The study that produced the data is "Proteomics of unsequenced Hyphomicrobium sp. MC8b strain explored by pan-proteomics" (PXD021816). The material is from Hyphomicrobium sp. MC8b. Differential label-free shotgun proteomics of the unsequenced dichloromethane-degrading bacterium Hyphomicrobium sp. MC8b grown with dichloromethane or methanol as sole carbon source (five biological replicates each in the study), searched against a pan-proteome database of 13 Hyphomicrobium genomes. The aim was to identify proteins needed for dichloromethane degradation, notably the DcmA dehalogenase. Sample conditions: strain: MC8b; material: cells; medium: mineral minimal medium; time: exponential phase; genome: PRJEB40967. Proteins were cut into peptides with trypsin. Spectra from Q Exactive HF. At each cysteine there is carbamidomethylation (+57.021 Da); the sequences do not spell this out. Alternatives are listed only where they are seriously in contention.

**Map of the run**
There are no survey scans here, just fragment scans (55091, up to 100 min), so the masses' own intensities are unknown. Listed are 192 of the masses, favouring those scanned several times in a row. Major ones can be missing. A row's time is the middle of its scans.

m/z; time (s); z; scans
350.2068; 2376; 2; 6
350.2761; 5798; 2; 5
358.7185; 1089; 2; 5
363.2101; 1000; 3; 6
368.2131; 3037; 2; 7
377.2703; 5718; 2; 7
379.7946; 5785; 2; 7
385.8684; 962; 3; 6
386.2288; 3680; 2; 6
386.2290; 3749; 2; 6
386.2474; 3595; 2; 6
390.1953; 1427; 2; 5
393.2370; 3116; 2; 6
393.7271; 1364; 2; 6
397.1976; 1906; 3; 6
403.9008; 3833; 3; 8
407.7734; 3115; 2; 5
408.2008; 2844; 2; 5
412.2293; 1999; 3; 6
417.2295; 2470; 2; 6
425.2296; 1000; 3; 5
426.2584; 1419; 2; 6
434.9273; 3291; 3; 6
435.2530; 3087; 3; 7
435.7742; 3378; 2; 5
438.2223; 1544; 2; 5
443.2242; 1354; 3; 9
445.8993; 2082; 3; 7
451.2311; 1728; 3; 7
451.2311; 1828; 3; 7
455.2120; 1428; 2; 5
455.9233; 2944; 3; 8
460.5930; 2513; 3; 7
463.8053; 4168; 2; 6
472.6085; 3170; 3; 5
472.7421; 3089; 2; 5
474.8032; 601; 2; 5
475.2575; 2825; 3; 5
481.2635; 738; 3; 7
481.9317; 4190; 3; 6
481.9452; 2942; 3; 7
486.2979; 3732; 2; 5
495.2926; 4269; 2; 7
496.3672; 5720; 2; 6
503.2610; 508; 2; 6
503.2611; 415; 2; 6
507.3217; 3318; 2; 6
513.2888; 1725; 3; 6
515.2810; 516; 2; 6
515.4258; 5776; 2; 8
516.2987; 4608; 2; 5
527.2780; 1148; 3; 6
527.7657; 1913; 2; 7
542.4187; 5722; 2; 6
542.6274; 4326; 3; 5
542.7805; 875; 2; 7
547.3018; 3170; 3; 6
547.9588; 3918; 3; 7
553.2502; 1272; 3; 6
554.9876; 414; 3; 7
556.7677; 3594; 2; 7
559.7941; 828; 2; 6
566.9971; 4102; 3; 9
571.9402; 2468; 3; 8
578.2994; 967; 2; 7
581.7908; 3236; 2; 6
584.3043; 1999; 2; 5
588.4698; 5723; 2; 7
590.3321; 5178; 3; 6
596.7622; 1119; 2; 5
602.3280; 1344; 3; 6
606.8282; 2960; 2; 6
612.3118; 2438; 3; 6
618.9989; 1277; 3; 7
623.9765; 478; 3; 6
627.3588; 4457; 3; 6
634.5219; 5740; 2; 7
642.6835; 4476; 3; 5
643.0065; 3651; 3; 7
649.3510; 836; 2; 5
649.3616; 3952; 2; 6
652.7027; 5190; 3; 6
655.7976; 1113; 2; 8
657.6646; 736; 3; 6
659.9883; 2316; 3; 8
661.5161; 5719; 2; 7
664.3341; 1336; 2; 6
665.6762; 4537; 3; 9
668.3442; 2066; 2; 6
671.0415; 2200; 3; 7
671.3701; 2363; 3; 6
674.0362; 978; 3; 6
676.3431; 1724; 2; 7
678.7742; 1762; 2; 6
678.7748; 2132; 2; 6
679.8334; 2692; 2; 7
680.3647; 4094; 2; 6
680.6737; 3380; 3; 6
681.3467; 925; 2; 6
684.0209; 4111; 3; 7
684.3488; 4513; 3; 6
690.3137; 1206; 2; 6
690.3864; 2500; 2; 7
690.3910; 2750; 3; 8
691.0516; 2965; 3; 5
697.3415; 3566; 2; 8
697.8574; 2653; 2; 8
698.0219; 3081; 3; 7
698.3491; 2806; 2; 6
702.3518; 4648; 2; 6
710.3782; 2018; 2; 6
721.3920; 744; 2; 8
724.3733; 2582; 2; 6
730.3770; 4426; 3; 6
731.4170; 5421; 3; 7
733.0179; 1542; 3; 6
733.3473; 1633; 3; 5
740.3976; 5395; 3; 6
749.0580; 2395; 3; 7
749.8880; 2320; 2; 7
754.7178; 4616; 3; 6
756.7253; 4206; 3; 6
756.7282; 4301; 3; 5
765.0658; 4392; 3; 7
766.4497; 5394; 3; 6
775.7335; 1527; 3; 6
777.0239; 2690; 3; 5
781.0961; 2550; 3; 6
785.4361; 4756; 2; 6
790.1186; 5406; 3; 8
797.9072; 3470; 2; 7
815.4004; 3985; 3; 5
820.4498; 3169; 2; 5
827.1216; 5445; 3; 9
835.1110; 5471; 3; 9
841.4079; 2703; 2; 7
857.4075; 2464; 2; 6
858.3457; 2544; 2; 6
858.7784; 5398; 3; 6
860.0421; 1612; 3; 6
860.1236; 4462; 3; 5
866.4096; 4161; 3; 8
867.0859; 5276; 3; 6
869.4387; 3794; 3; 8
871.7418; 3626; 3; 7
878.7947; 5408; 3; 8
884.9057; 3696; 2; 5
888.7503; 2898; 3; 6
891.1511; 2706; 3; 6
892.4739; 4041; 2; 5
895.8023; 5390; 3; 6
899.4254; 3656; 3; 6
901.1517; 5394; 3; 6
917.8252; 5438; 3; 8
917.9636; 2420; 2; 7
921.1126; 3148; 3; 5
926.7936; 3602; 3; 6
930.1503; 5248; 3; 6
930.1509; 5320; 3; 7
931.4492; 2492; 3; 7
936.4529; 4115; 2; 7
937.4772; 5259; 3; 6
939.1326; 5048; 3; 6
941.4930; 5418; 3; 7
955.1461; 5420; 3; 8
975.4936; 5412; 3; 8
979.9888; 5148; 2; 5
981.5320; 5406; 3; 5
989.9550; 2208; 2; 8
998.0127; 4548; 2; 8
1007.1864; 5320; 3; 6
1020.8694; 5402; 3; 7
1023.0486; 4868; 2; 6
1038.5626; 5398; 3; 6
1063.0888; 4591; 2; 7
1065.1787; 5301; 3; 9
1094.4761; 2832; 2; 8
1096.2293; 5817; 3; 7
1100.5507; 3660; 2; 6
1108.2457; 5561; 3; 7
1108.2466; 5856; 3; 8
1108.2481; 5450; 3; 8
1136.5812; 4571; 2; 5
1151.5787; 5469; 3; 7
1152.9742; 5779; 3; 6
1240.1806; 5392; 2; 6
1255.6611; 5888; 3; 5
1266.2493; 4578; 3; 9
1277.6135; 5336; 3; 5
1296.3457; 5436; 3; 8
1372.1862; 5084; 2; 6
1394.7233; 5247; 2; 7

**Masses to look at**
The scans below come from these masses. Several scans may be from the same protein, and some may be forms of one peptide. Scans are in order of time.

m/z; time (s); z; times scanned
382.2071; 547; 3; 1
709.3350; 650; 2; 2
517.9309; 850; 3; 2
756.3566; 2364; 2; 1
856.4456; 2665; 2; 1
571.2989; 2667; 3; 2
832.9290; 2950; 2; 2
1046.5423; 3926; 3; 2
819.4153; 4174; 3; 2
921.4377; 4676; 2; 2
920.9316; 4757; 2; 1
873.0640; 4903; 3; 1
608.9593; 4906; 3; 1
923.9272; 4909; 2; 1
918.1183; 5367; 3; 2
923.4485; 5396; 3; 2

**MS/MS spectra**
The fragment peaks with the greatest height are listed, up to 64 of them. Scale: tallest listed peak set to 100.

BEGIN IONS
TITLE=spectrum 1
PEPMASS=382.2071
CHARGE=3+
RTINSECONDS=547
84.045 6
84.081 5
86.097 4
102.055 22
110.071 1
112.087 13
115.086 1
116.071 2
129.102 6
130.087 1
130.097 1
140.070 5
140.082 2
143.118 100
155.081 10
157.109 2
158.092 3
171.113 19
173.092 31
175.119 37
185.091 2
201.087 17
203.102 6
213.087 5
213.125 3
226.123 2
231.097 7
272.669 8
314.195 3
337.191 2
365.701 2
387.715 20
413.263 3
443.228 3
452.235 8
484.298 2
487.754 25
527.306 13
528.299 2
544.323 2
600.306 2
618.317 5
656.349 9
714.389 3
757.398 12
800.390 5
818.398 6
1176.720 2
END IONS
Ions assigned: Imm-E-H2O 84.045, Imm-E 102.055, Imm-R-NH3 112.087, a2 143.118, y1-H2O 157.109, y1-NH3 158.092, b2 171.113, int(AE-CO) 173.092, y1 175.119, int(AE) 201.087, int(ET-CO) 203.102, int(ET-H2O) 213.087, int(ET) 231.097, y4^2 272.669, y2-NH3 314.195, y5^2 337.191, y6^2 387.715, y3-NH3 413.263, y7-H2O^2 443.228, y7^2 452.235, y8^2 487.754, y4-NH3 527.306, y5-NH3 656.349, y6-NH3 757.398
Proposed sequence: AVAETENVRR
ID confidence: 99%
Not ruled out: none close
Source protein: Protein GrpE (grpE, A0A1I7NT79, Hyphomicrobium facile)

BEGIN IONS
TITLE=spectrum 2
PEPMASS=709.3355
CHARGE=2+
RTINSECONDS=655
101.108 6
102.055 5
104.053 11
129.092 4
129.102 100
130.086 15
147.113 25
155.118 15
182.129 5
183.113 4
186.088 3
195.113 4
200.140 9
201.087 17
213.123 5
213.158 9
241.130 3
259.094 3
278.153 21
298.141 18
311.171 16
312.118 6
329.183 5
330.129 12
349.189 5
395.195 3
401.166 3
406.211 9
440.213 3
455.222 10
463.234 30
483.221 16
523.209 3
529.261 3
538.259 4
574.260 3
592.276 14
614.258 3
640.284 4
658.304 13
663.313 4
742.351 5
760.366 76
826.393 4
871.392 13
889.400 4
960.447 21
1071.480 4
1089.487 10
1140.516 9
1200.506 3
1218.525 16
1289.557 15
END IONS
Ions assigned: none made
Proposed sequence: unknown

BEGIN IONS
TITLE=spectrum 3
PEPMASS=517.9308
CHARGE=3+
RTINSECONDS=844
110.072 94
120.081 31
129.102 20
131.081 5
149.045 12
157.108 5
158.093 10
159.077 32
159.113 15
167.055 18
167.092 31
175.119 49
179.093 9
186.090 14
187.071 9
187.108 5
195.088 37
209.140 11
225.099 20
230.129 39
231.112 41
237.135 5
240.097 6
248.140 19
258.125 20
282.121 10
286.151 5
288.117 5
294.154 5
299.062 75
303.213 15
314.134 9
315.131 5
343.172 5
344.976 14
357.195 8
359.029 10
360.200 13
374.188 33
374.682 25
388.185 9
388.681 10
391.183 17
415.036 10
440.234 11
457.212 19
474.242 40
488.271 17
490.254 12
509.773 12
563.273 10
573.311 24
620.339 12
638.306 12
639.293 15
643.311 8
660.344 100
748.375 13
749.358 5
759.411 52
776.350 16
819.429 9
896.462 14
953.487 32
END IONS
Ions assigned: none made
Proposed sequence: unknown

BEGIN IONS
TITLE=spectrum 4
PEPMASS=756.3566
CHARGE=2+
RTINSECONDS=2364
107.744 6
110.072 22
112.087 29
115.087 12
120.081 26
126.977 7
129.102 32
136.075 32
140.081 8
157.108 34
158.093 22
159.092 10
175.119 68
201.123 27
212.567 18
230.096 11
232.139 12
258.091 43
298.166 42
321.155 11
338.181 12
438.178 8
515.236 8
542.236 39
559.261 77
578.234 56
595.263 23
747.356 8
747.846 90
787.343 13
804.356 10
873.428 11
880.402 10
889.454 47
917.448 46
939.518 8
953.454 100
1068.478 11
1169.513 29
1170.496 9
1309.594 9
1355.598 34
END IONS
Ions assigned: none made
Proposed sequence: not identified

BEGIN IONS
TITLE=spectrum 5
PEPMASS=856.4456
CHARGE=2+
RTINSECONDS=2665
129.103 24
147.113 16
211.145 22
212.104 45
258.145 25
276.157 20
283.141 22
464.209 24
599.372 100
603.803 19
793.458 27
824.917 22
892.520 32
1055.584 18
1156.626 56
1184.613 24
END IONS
Ions assigned: y1-H2O 129.103, y1 147.113, int(PL) 211.145, int(GGP) 212.104, y2-H2O 258.145, y2 276.157, int(GGPA) 283.141, y5 599.372, y7 793.458, y8 892.520, y9 1055.584, y10 1156.626
Proposed sequence: LGGPACTYVGHPLIEK
ID confidence: 90%
Not ruled out: none close
Source protein: Lipid-A-disaccharide synthase (lpxB, A0A1I7NFW5, Hyphomicrobium facile)

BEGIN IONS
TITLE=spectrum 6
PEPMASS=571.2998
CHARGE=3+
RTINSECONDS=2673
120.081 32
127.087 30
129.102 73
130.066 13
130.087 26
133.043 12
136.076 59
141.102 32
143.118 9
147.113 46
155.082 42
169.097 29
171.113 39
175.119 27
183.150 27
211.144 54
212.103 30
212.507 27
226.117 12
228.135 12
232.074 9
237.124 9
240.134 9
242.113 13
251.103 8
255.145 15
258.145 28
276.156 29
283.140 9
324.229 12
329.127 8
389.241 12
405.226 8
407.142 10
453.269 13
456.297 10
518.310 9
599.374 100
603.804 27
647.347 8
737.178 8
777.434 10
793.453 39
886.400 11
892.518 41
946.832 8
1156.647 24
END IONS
Same neutral mass as scan 5, at another charge and at about the same time. Shared peaks include scan 5's y1, y2, y5, y7, y8 and y10.
Ions assigned: int(GP-CO) 127.087, y1-H2O 129.102, y2-NH3^2 130.066, y1-NH3 130.087, Imm-C(cam) 133.043, Imm-Y 136.076, int(PA-CO) 141.102, a2 143.118, y1 147.113, int(GP) 155.082, int(PA) 169.097, b2 171.113, int(PL-CO) 183.150, int(PL) 211.144, int(GGP) 212.103, int(GPA) 226.117, b3 228.135, int(AC) 232.074, y2-H2O 258.145, y2 276.156, int(GGPA) 283.140, int(PLI) 324.229, int(PAC) 329.127, y3 389.241, int(GHPL) 405.226, int(PLIE) 453.269, y5 599.374, y7 793.453, y8 892.518, y10 1156.647
Proposed sequence: LGGPACTYVGHPLIEK
ID confidence: 99%
Not ruled out: none close
Source protein: Lipid-A-disaccharide synthase (lpxB, A0A1I7NFW5, Hyphomicrobium facile)

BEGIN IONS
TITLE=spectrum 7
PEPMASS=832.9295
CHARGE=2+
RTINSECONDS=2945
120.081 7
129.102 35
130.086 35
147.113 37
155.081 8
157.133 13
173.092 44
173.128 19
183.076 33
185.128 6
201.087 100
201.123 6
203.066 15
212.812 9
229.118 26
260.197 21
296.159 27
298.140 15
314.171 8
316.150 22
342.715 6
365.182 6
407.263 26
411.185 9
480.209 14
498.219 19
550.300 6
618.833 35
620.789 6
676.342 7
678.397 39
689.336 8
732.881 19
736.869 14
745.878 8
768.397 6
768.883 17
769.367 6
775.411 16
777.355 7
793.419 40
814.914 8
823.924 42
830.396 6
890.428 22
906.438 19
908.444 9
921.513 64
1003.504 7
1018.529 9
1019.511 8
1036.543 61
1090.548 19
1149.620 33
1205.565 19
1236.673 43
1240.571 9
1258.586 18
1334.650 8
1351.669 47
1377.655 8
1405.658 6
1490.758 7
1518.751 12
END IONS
Ions assigned: Imm-F 120.081, y1-H2O 129.102, y1-NH3 130.086, y1 147.113, int(AL-CO) 157.133, a2 173.092, int(SL-CO) 173.128, b2-H2O 183.076, int(AL) 185.128, b2 201.087, int(SL) 201.123, int(DS) 203.066, int(LD) 229.118, y2 260.197, b3-H2O 296.159, int(LDS-H2O) 298.140, b3 314.171, int(LDS) 316.150, y3 407.263, b4-H2O 411.185, b5-H2O 498.219, y10^2 618.833, b11-H2O^2 620.789, y11^2 676.342, y5 678.397, y12^2 732.881, y13^2 768.397, y6-H2O 775.411, y6 793.419, prec-H2O^2 823.924, y7 921.513, y8-H2O 1018.529, y8-NH3 1019.511, y8 1036.543, y9 1149.620, y10 1236.673, b11-H2O 1240.571, b11 1258.586, y11-NH3 1334.650, y11 1351.669, a12 1377.655, b12 1405.658, b13 1518.751
Proposed sequence: EALDSLDKDRDFLK
ID confidence: 99%
Not ruled out: none close
Source protein: Glutamine synthetase (SAMN04488557_1075, A0A1I7N2D0, Hyphomicrobium facile)

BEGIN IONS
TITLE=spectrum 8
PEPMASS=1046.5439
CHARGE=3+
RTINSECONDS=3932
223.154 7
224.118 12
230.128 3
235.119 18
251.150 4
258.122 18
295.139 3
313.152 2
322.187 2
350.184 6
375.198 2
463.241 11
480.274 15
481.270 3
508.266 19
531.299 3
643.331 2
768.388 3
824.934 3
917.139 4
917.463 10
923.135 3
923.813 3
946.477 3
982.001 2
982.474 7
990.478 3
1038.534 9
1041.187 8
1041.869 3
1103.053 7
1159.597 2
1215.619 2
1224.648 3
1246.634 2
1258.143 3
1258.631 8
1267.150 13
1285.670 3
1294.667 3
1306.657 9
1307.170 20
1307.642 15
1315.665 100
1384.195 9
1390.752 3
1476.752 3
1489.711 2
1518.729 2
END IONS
Ions assigned: none made
Proposed sequence: none found

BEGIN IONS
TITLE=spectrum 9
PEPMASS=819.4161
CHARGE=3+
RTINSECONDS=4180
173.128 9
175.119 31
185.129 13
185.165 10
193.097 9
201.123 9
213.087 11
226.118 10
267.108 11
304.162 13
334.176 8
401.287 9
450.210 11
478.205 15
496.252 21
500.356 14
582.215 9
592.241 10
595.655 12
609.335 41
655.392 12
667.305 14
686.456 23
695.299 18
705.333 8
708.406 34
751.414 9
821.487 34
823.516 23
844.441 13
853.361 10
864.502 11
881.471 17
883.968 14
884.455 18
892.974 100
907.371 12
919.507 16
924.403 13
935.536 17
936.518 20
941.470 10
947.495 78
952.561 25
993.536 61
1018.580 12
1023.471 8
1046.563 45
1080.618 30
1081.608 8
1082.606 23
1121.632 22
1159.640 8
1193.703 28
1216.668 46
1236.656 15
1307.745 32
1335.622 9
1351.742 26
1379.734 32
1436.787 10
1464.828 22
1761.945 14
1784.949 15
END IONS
Ions assigned: y1 175.119, b2 185.129, y4 496.252, y5 609.335, a6 667.305, b6 695.299, y6 708.406, y7 821.487, y16^2 881.471, b8 907.371, y8 936.518, y9 993.536, y10 1121.632, y11 1236.656, y13 1436.787, y16 1761.945
Proposed sequence: IAEN(+0.98)EHPDISLDKGDIVIFSSR
ID confidence: 95%
Not ruled out: none close
Source protein: Ribonuclease J (SAMN04488557_2052, A0A1I7NG11, Hyphomicrobium facile)

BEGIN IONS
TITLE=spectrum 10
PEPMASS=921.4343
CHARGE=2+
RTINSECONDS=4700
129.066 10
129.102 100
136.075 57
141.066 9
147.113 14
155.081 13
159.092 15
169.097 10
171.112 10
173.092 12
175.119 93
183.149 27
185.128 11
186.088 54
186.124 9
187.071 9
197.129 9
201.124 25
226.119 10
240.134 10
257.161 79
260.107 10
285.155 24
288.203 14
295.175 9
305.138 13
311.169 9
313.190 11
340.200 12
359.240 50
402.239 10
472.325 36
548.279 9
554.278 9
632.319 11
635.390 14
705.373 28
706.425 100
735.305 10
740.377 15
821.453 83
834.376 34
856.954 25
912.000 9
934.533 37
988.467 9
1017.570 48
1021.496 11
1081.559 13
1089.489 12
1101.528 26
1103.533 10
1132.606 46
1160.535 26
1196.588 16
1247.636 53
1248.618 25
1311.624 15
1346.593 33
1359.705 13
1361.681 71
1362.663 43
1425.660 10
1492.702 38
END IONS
Ions assigned: b2 129.066, Imm-Y 136.075, y1 175.119, b3 186.088, a4 257.161, b4 285.155, y2 288.203, y3 359.240, y4 472.325, y5 635.390, y6 706.425, y7 821.453, y8 934.533, y9-CH4SO 1017.570, y9 1081.559, y10-CH4SO 1132.606, y10 1196.588, y11 1311.624, y12 1425.660, y13-CH4SO 1492.702
Proposed sequence: AGGVMNDDM(+15.99)IDAYIALR picked at isotope +1
ID confidence: 99%
Not ruled out: none close
Source protein: Glutamine synthetase (SAMN04488557_1075, A0A1I7N2D0, Hyphomicrobium facile)

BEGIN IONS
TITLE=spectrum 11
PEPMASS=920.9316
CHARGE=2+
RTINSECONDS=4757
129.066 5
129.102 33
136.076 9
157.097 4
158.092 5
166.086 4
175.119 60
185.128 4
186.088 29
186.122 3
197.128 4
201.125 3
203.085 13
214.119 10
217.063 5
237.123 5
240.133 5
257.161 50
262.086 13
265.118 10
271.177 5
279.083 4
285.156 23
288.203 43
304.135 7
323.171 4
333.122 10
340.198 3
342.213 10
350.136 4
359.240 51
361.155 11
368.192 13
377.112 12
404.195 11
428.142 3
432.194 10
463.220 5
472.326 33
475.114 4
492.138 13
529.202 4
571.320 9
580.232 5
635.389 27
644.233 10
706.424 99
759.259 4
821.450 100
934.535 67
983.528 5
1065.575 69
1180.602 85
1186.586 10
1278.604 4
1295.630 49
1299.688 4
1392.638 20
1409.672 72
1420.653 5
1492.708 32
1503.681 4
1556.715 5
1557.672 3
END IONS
Ions assigned: b2 129.066, int(GV-CO) 129.102, Imm-Y 136.076, int(GV) 157.097, a3 158.092, y1 175.119, int(IA) 185.128, b3 186.088, int(GGV) 214.119, a4 257.161, int(M(+15.99)N) 262.086, y2-NH3 271.177, b4 285.156, y2 288.203, int(GVM(+15.99)) 304.135, y3-NH3 342.213, int(DAY) 350.136, y3 359.240, int(VM(+15.99)N) 361.155, b5-CH4SO 368.192, int(M(+15.99)ND) 377.112, a5 404.195, b5 432.194, int(IDAY) 463.220, y4 472.326, int(M(+15.99)NDD) 492.138, b6-NH3 529.202, y5 635.389, b7-NH3 644.233, y6 706.424, b8-NH3 759.259, y7 821.450, y8 934.535, y9 1065.575, y10 1180.602, y11-NH3 1278.604, y11 1295.630, y12-NH3 1392.638, y12 1409.672, y13-CH4SO 1492.708, y13 1556.715
Proposed sequence: AGGVM(+15.99)NDDMIDAYIALR
ID confidence: 99%
Not ruled out: none close
Source protein: Glutamine synthetase (SAMN04488557_1075, A0A1I7N2D0, Hyphomicrobium facile)

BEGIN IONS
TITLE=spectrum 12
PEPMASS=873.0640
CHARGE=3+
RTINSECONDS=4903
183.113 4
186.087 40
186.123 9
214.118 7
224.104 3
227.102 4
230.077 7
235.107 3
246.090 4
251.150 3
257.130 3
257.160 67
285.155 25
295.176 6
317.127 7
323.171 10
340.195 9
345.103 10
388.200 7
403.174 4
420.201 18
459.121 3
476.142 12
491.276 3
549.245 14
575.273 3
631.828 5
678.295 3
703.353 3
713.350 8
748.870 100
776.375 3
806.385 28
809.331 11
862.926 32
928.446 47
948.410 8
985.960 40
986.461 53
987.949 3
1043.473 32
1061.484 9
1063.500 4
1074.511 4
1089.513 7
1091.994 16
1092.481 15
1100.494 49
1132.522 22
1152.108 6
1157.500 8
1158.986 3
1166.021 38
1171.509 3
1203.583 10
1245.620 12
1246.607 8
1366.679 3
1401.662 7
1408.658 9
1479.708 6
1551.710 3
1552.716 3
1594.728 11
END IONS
Ions assigned: b3 186.087, int(GGV) 214.118, int(ND) 230.077, int(AY) 235.107, int(MN) 246.090, a4 257.160, b4 285.155, int(NDD) 345.103, y3-NH3 403.174, y3 420.201, int(MNDD) 476.142, y4 549.245, y9^2 575.273, y11^2 713.350, y12^2 748.870, y13^2 806.385, y6 809.331, y14^2 862.926, y15^2 928.446, y7-NH3 948.410, y16^2 985.960, y16^2 M+1 986.461, y17^2 1043.473, y8-NH3 1061.484, y18^2 1100.494, y9-NH3 1132.522, y19-NH3^2 1157.500, y19^2 1166.021, y11-NH3 1408.658, y12-NH3 1479.708, y13-NH3 1594.728
Proposed sequence: AGGVMNDDMIDAYIALRMEENMR picked at isotope +2
ID confidence: 99%
Not ruled out: none close
Source protein: Glutamine synthetase (SAMN04488557_1075, A0A1I7N2D0, Hyphomicrobium facile)

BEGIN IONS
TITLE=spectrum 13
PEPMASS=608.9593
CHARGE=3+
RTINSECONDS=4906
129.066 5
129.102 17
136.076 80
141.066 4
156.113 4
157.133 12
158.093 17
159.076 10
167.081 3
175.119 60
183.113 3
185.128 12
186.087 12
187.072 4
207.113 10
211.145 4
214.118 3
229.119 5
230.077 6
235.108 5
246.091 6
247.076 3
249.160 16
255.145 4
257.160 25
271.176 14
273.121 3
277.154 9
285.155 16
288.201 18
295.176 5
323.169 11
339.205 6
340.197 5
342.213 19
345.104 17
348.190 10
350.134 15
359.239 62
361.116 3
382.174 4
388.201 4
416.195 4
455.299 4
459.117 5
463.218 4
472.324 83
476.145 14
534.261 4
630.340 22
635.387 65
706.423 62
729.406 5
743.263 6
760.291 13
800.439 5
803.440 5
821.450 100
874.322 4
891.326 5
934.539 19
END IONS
Compared with scan 11, the neutral mass is about 15.99 Da lighter. Recurring here: that scan's y1, y2, y3, y4, y5, y6, y7 and y8. Moved by the same mass: that scan's b5 to 416.195.
Ions assigned: b2 129.066, Imm-Y 136.076, int(IA-CO) 157.133, a3 158.093, int(DA-CO) 159.076, y1 175.119, int(IA) 185.128, b3 186.087, int(DA) 187.072, int(AY-CO) 207.113, int(GGV) 214.118, int(ID) 229.119, int(ND) 230.077, int(AY) 235.108, int(MN) 246.091, int(DM) 247.076, int(YI-CO) 249.160, a4 257.160, y2-NH3 271.176, int(YI) 277.154, b4 285.155, y2 288.201, y3-NH3 342.213, int(NDD) 345.104, int(AYI) 348.190, int(DAY) 350.134, y3 359.239, int(MND) 361.116, a5 388.201, b5 416.195, y4-NH3 455.299, int(IDAY) 463.218, y4 472.324, int(MNDD) 476.145, y5 635.387, y6 706.423, b8-NH3 743.263, b8 760.291, y7-H2O 803.440, y7 821.450, b9 891.326, y8 934.539
Proposed sequence: AGGVMNDDMIDAYIALR
ID confidence: 99%
Not ruled out: none close
Source protein: Glutamine synthetase (SAMN04488557_1075, A0A1I7N2D0, Hyphomicrobium facile)

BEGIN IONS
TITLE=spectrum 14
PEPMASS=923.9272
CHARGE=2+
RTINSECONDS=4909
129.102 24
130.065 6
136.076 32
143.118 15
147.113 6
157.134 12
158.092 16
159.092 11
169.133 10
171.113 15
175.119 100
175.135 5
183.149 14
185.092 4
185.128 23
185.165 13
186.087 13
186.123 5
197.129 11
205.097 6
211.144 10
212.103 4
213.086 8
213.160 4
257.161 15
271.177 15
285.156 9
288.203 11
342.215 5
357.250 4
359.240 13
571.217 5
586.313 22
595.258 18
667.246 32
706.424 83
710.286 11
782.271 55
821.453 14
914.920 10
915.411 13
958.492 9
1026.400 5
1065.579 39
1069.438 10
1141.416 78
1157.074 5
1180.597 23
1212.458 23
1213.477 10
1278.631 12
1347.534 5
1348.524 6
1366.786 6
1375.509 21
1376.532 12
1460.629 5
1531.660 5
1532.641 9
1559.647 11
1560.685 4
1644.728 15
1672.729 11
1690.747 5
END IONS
Compared with scan 13, this peptide measures about 21.98 Da heavier. Shared peaks include scan 13's b3, b4, y1, y2, y3, y6 and y7. Shifted by that mass: that scan's b8 to 782.271.
Ions assigned: Imm-Y 136.076, int(IA-CO) 157.134, a3 158.092, y1 175.119, int(IA) 185.128, b3 186.087, a4 257.161, y2-NH3 271.177, b4 285.156, y2 288.203, y3-NH3 342.215, y3 359.240, b7 667.246, y6 706.424, b8 782.271, y7 821.453, prec-H2O^2 914.920, prec-NH3^2 915.411, b10 1026.400, y9 1065.579, b11 1141.416, y10 1180.597, b12 1212.458, a13 1347.534, b13 1375.509, a15 1531.660, b15 1559.647, y14-NH3 1644.728, b16 1672.729
Proposed sequence: AGGVMNDDMIDAYIALR with a sodium ion in place of a proton (+21.982 Da); the site is not settled
ID confidence: 90%
Not ruled out: none close
Source protein: Glutamine synthetase (SAMN04488557_1075, A0A1I7N2D0, Hyphomicrobium facile)

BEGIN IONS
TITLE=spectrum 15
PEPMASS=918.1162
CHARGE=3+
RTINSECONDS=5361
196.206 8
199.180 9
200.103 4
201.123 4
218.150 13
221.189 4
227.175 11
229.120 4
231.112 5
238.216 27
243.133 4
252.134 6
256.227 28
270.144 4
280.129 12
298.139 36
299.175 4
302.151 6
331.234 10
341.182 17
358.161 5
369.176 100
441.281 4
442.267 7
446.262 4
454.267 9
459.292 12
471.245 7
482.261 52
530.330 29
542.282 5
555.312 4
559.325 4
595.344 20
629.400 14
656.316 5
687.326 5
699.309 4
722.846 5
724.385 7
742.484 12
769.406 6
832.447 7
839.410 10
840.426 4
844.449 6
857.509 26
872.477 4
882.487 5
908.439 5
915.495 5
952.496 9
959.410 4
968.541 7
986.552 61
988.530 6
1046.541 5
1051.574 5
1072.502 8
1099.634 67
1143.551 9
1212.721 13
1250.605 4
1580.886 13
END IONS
Ions assigned: y5 559.325, b7 699.309, y7-H2O 769.406, y8 844.449, y9 915.495, b9 959.410, y10 1046.541, b10 1072.502, b11 1143.551
Proposed sequence: FPDPGANPYLAFTAMLMAGLDGIQNK
ID confidence: 90%
Not ruled out: none close
Source protein: Glutamine synthetase (SAMN04488557_1075, A0A1I7N2D0, Hyphomicrobium facile)

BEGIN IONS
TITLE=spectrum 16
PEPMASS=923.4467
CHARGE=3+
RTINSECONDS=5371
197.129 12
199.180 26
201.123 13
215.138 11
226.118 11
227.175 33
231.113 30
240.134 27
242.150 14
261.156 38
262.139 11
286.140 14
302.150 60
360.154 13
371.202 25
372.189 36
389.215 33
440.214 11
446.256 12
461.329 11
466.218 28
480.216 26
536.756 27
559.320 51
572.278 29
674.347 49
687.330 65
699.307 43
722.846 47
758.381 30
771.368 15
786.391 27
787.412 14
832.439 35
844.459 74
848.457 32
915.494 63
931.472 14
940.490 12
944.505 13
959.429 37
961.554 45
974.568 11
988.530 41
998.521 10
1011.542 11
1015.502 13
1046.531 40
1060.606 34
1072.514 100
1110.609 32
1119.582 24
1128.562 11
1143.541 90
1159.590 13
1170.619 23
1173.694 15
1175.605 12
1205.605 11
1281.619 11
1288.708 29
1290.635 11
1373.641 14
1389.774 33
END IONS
Relative to scan 15, this peptide measures about 15.99 Da heavier. Shared peaks include scan 15's b7, b9, b10, b11, y5, y8, y9 and y10.
Ions assigned: int(PGA) 226.118, int(AGL) 242.150, y2 261.156, int(GLD) 286.140, b3 360.154, y3-H2O 371.202, y3-NH3 372.189, y3 389.215, y5 559.320, y6 674.347, b7 699.307, y8 844.459, y9 915.494, b9 959.429, y10 1046.531, b10 1072.514, b11 1143.541, b12 1290.635, b13-H2O 1373.641
Proposed sequence: FPDPGANPYLAFTAM(+15.99)LMAGLDGIQNK
ID confidence: 90%
Not ruled out: none close
Source protein: Glutamine synthetase (SAMN04488557_1075, A0A1I7N2D0, Hyphomicrobium facile)

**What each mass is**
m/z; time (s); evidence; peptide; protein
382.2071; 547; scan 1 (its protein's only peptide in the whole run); AVAETENVRR; grpE (rests on one peptide)
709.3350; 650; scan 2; not assigned; -
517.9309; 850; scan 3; not assigned; -
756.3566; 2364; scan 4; not assigned; -
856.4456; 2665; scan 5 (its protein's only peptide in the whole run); LGGPACTYVGHPLIEK; lpxB (rests on one peptide)
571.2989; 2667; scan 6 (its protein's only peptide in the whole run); LGGPACTYVGHPLIEK; lpxB (rests on one peptide)
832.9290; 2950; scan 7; EALDSLDKDRDFLK; Glutamine synthetase (A0A1I7N2D0)
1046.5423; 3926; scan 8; not assigned; -
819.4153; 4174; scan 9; IAEN(+0.98)EHPDISLDKGDIVIFSSR; Ribonuclease J (A0A1I7NG11)
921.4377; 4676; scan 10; AGGVMNDDM(+15.99)IDAYIALR picked at isotope +1; Glutamine synthetase (A0A1I7N2D0)
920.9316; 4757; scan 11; AGGVM(+15.99)NDDMIDAYIALR; Glutamine synthetase (A0A1I7N2D0)
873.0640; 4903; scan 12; AGGVMNDDMIDAYIALRMEENMR picked at isotope +2; Glutamine synthetase (A0A1I7N2D0)
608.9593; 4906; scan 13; AGGVMNDDMIDAYIALR; Glutamine synthetase (A0A1I7N2D0)
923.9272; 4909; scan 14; AGGVMNDDMIDAYIALR and a sodium ion in place of a proton (+21.982 Da), position not fixed by the fragments; Glutamine synthetase (A0A1I7N2D0)
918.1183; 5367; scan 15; FPDPGANPYLAFTAMLMAGLDGIQNK; Glutamine synthetase (A0A1I7N2D0)
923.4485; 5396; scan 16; FPDPGANPYLAFTAM(+15.99)LMAGLDGIQNK; Glutamine synthetase (A0A1I7N2D0)

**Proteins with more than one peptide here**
- Scans 7, 10, 11, 12, 13, 14, 15 and 16: 4 peptides of Glutamine synthetase (SAMN04488557_1075, A0A1I7N2D0, Hyphomicrobium facile). These scans cover residues 361-386 and 417-453 of its 469 residues.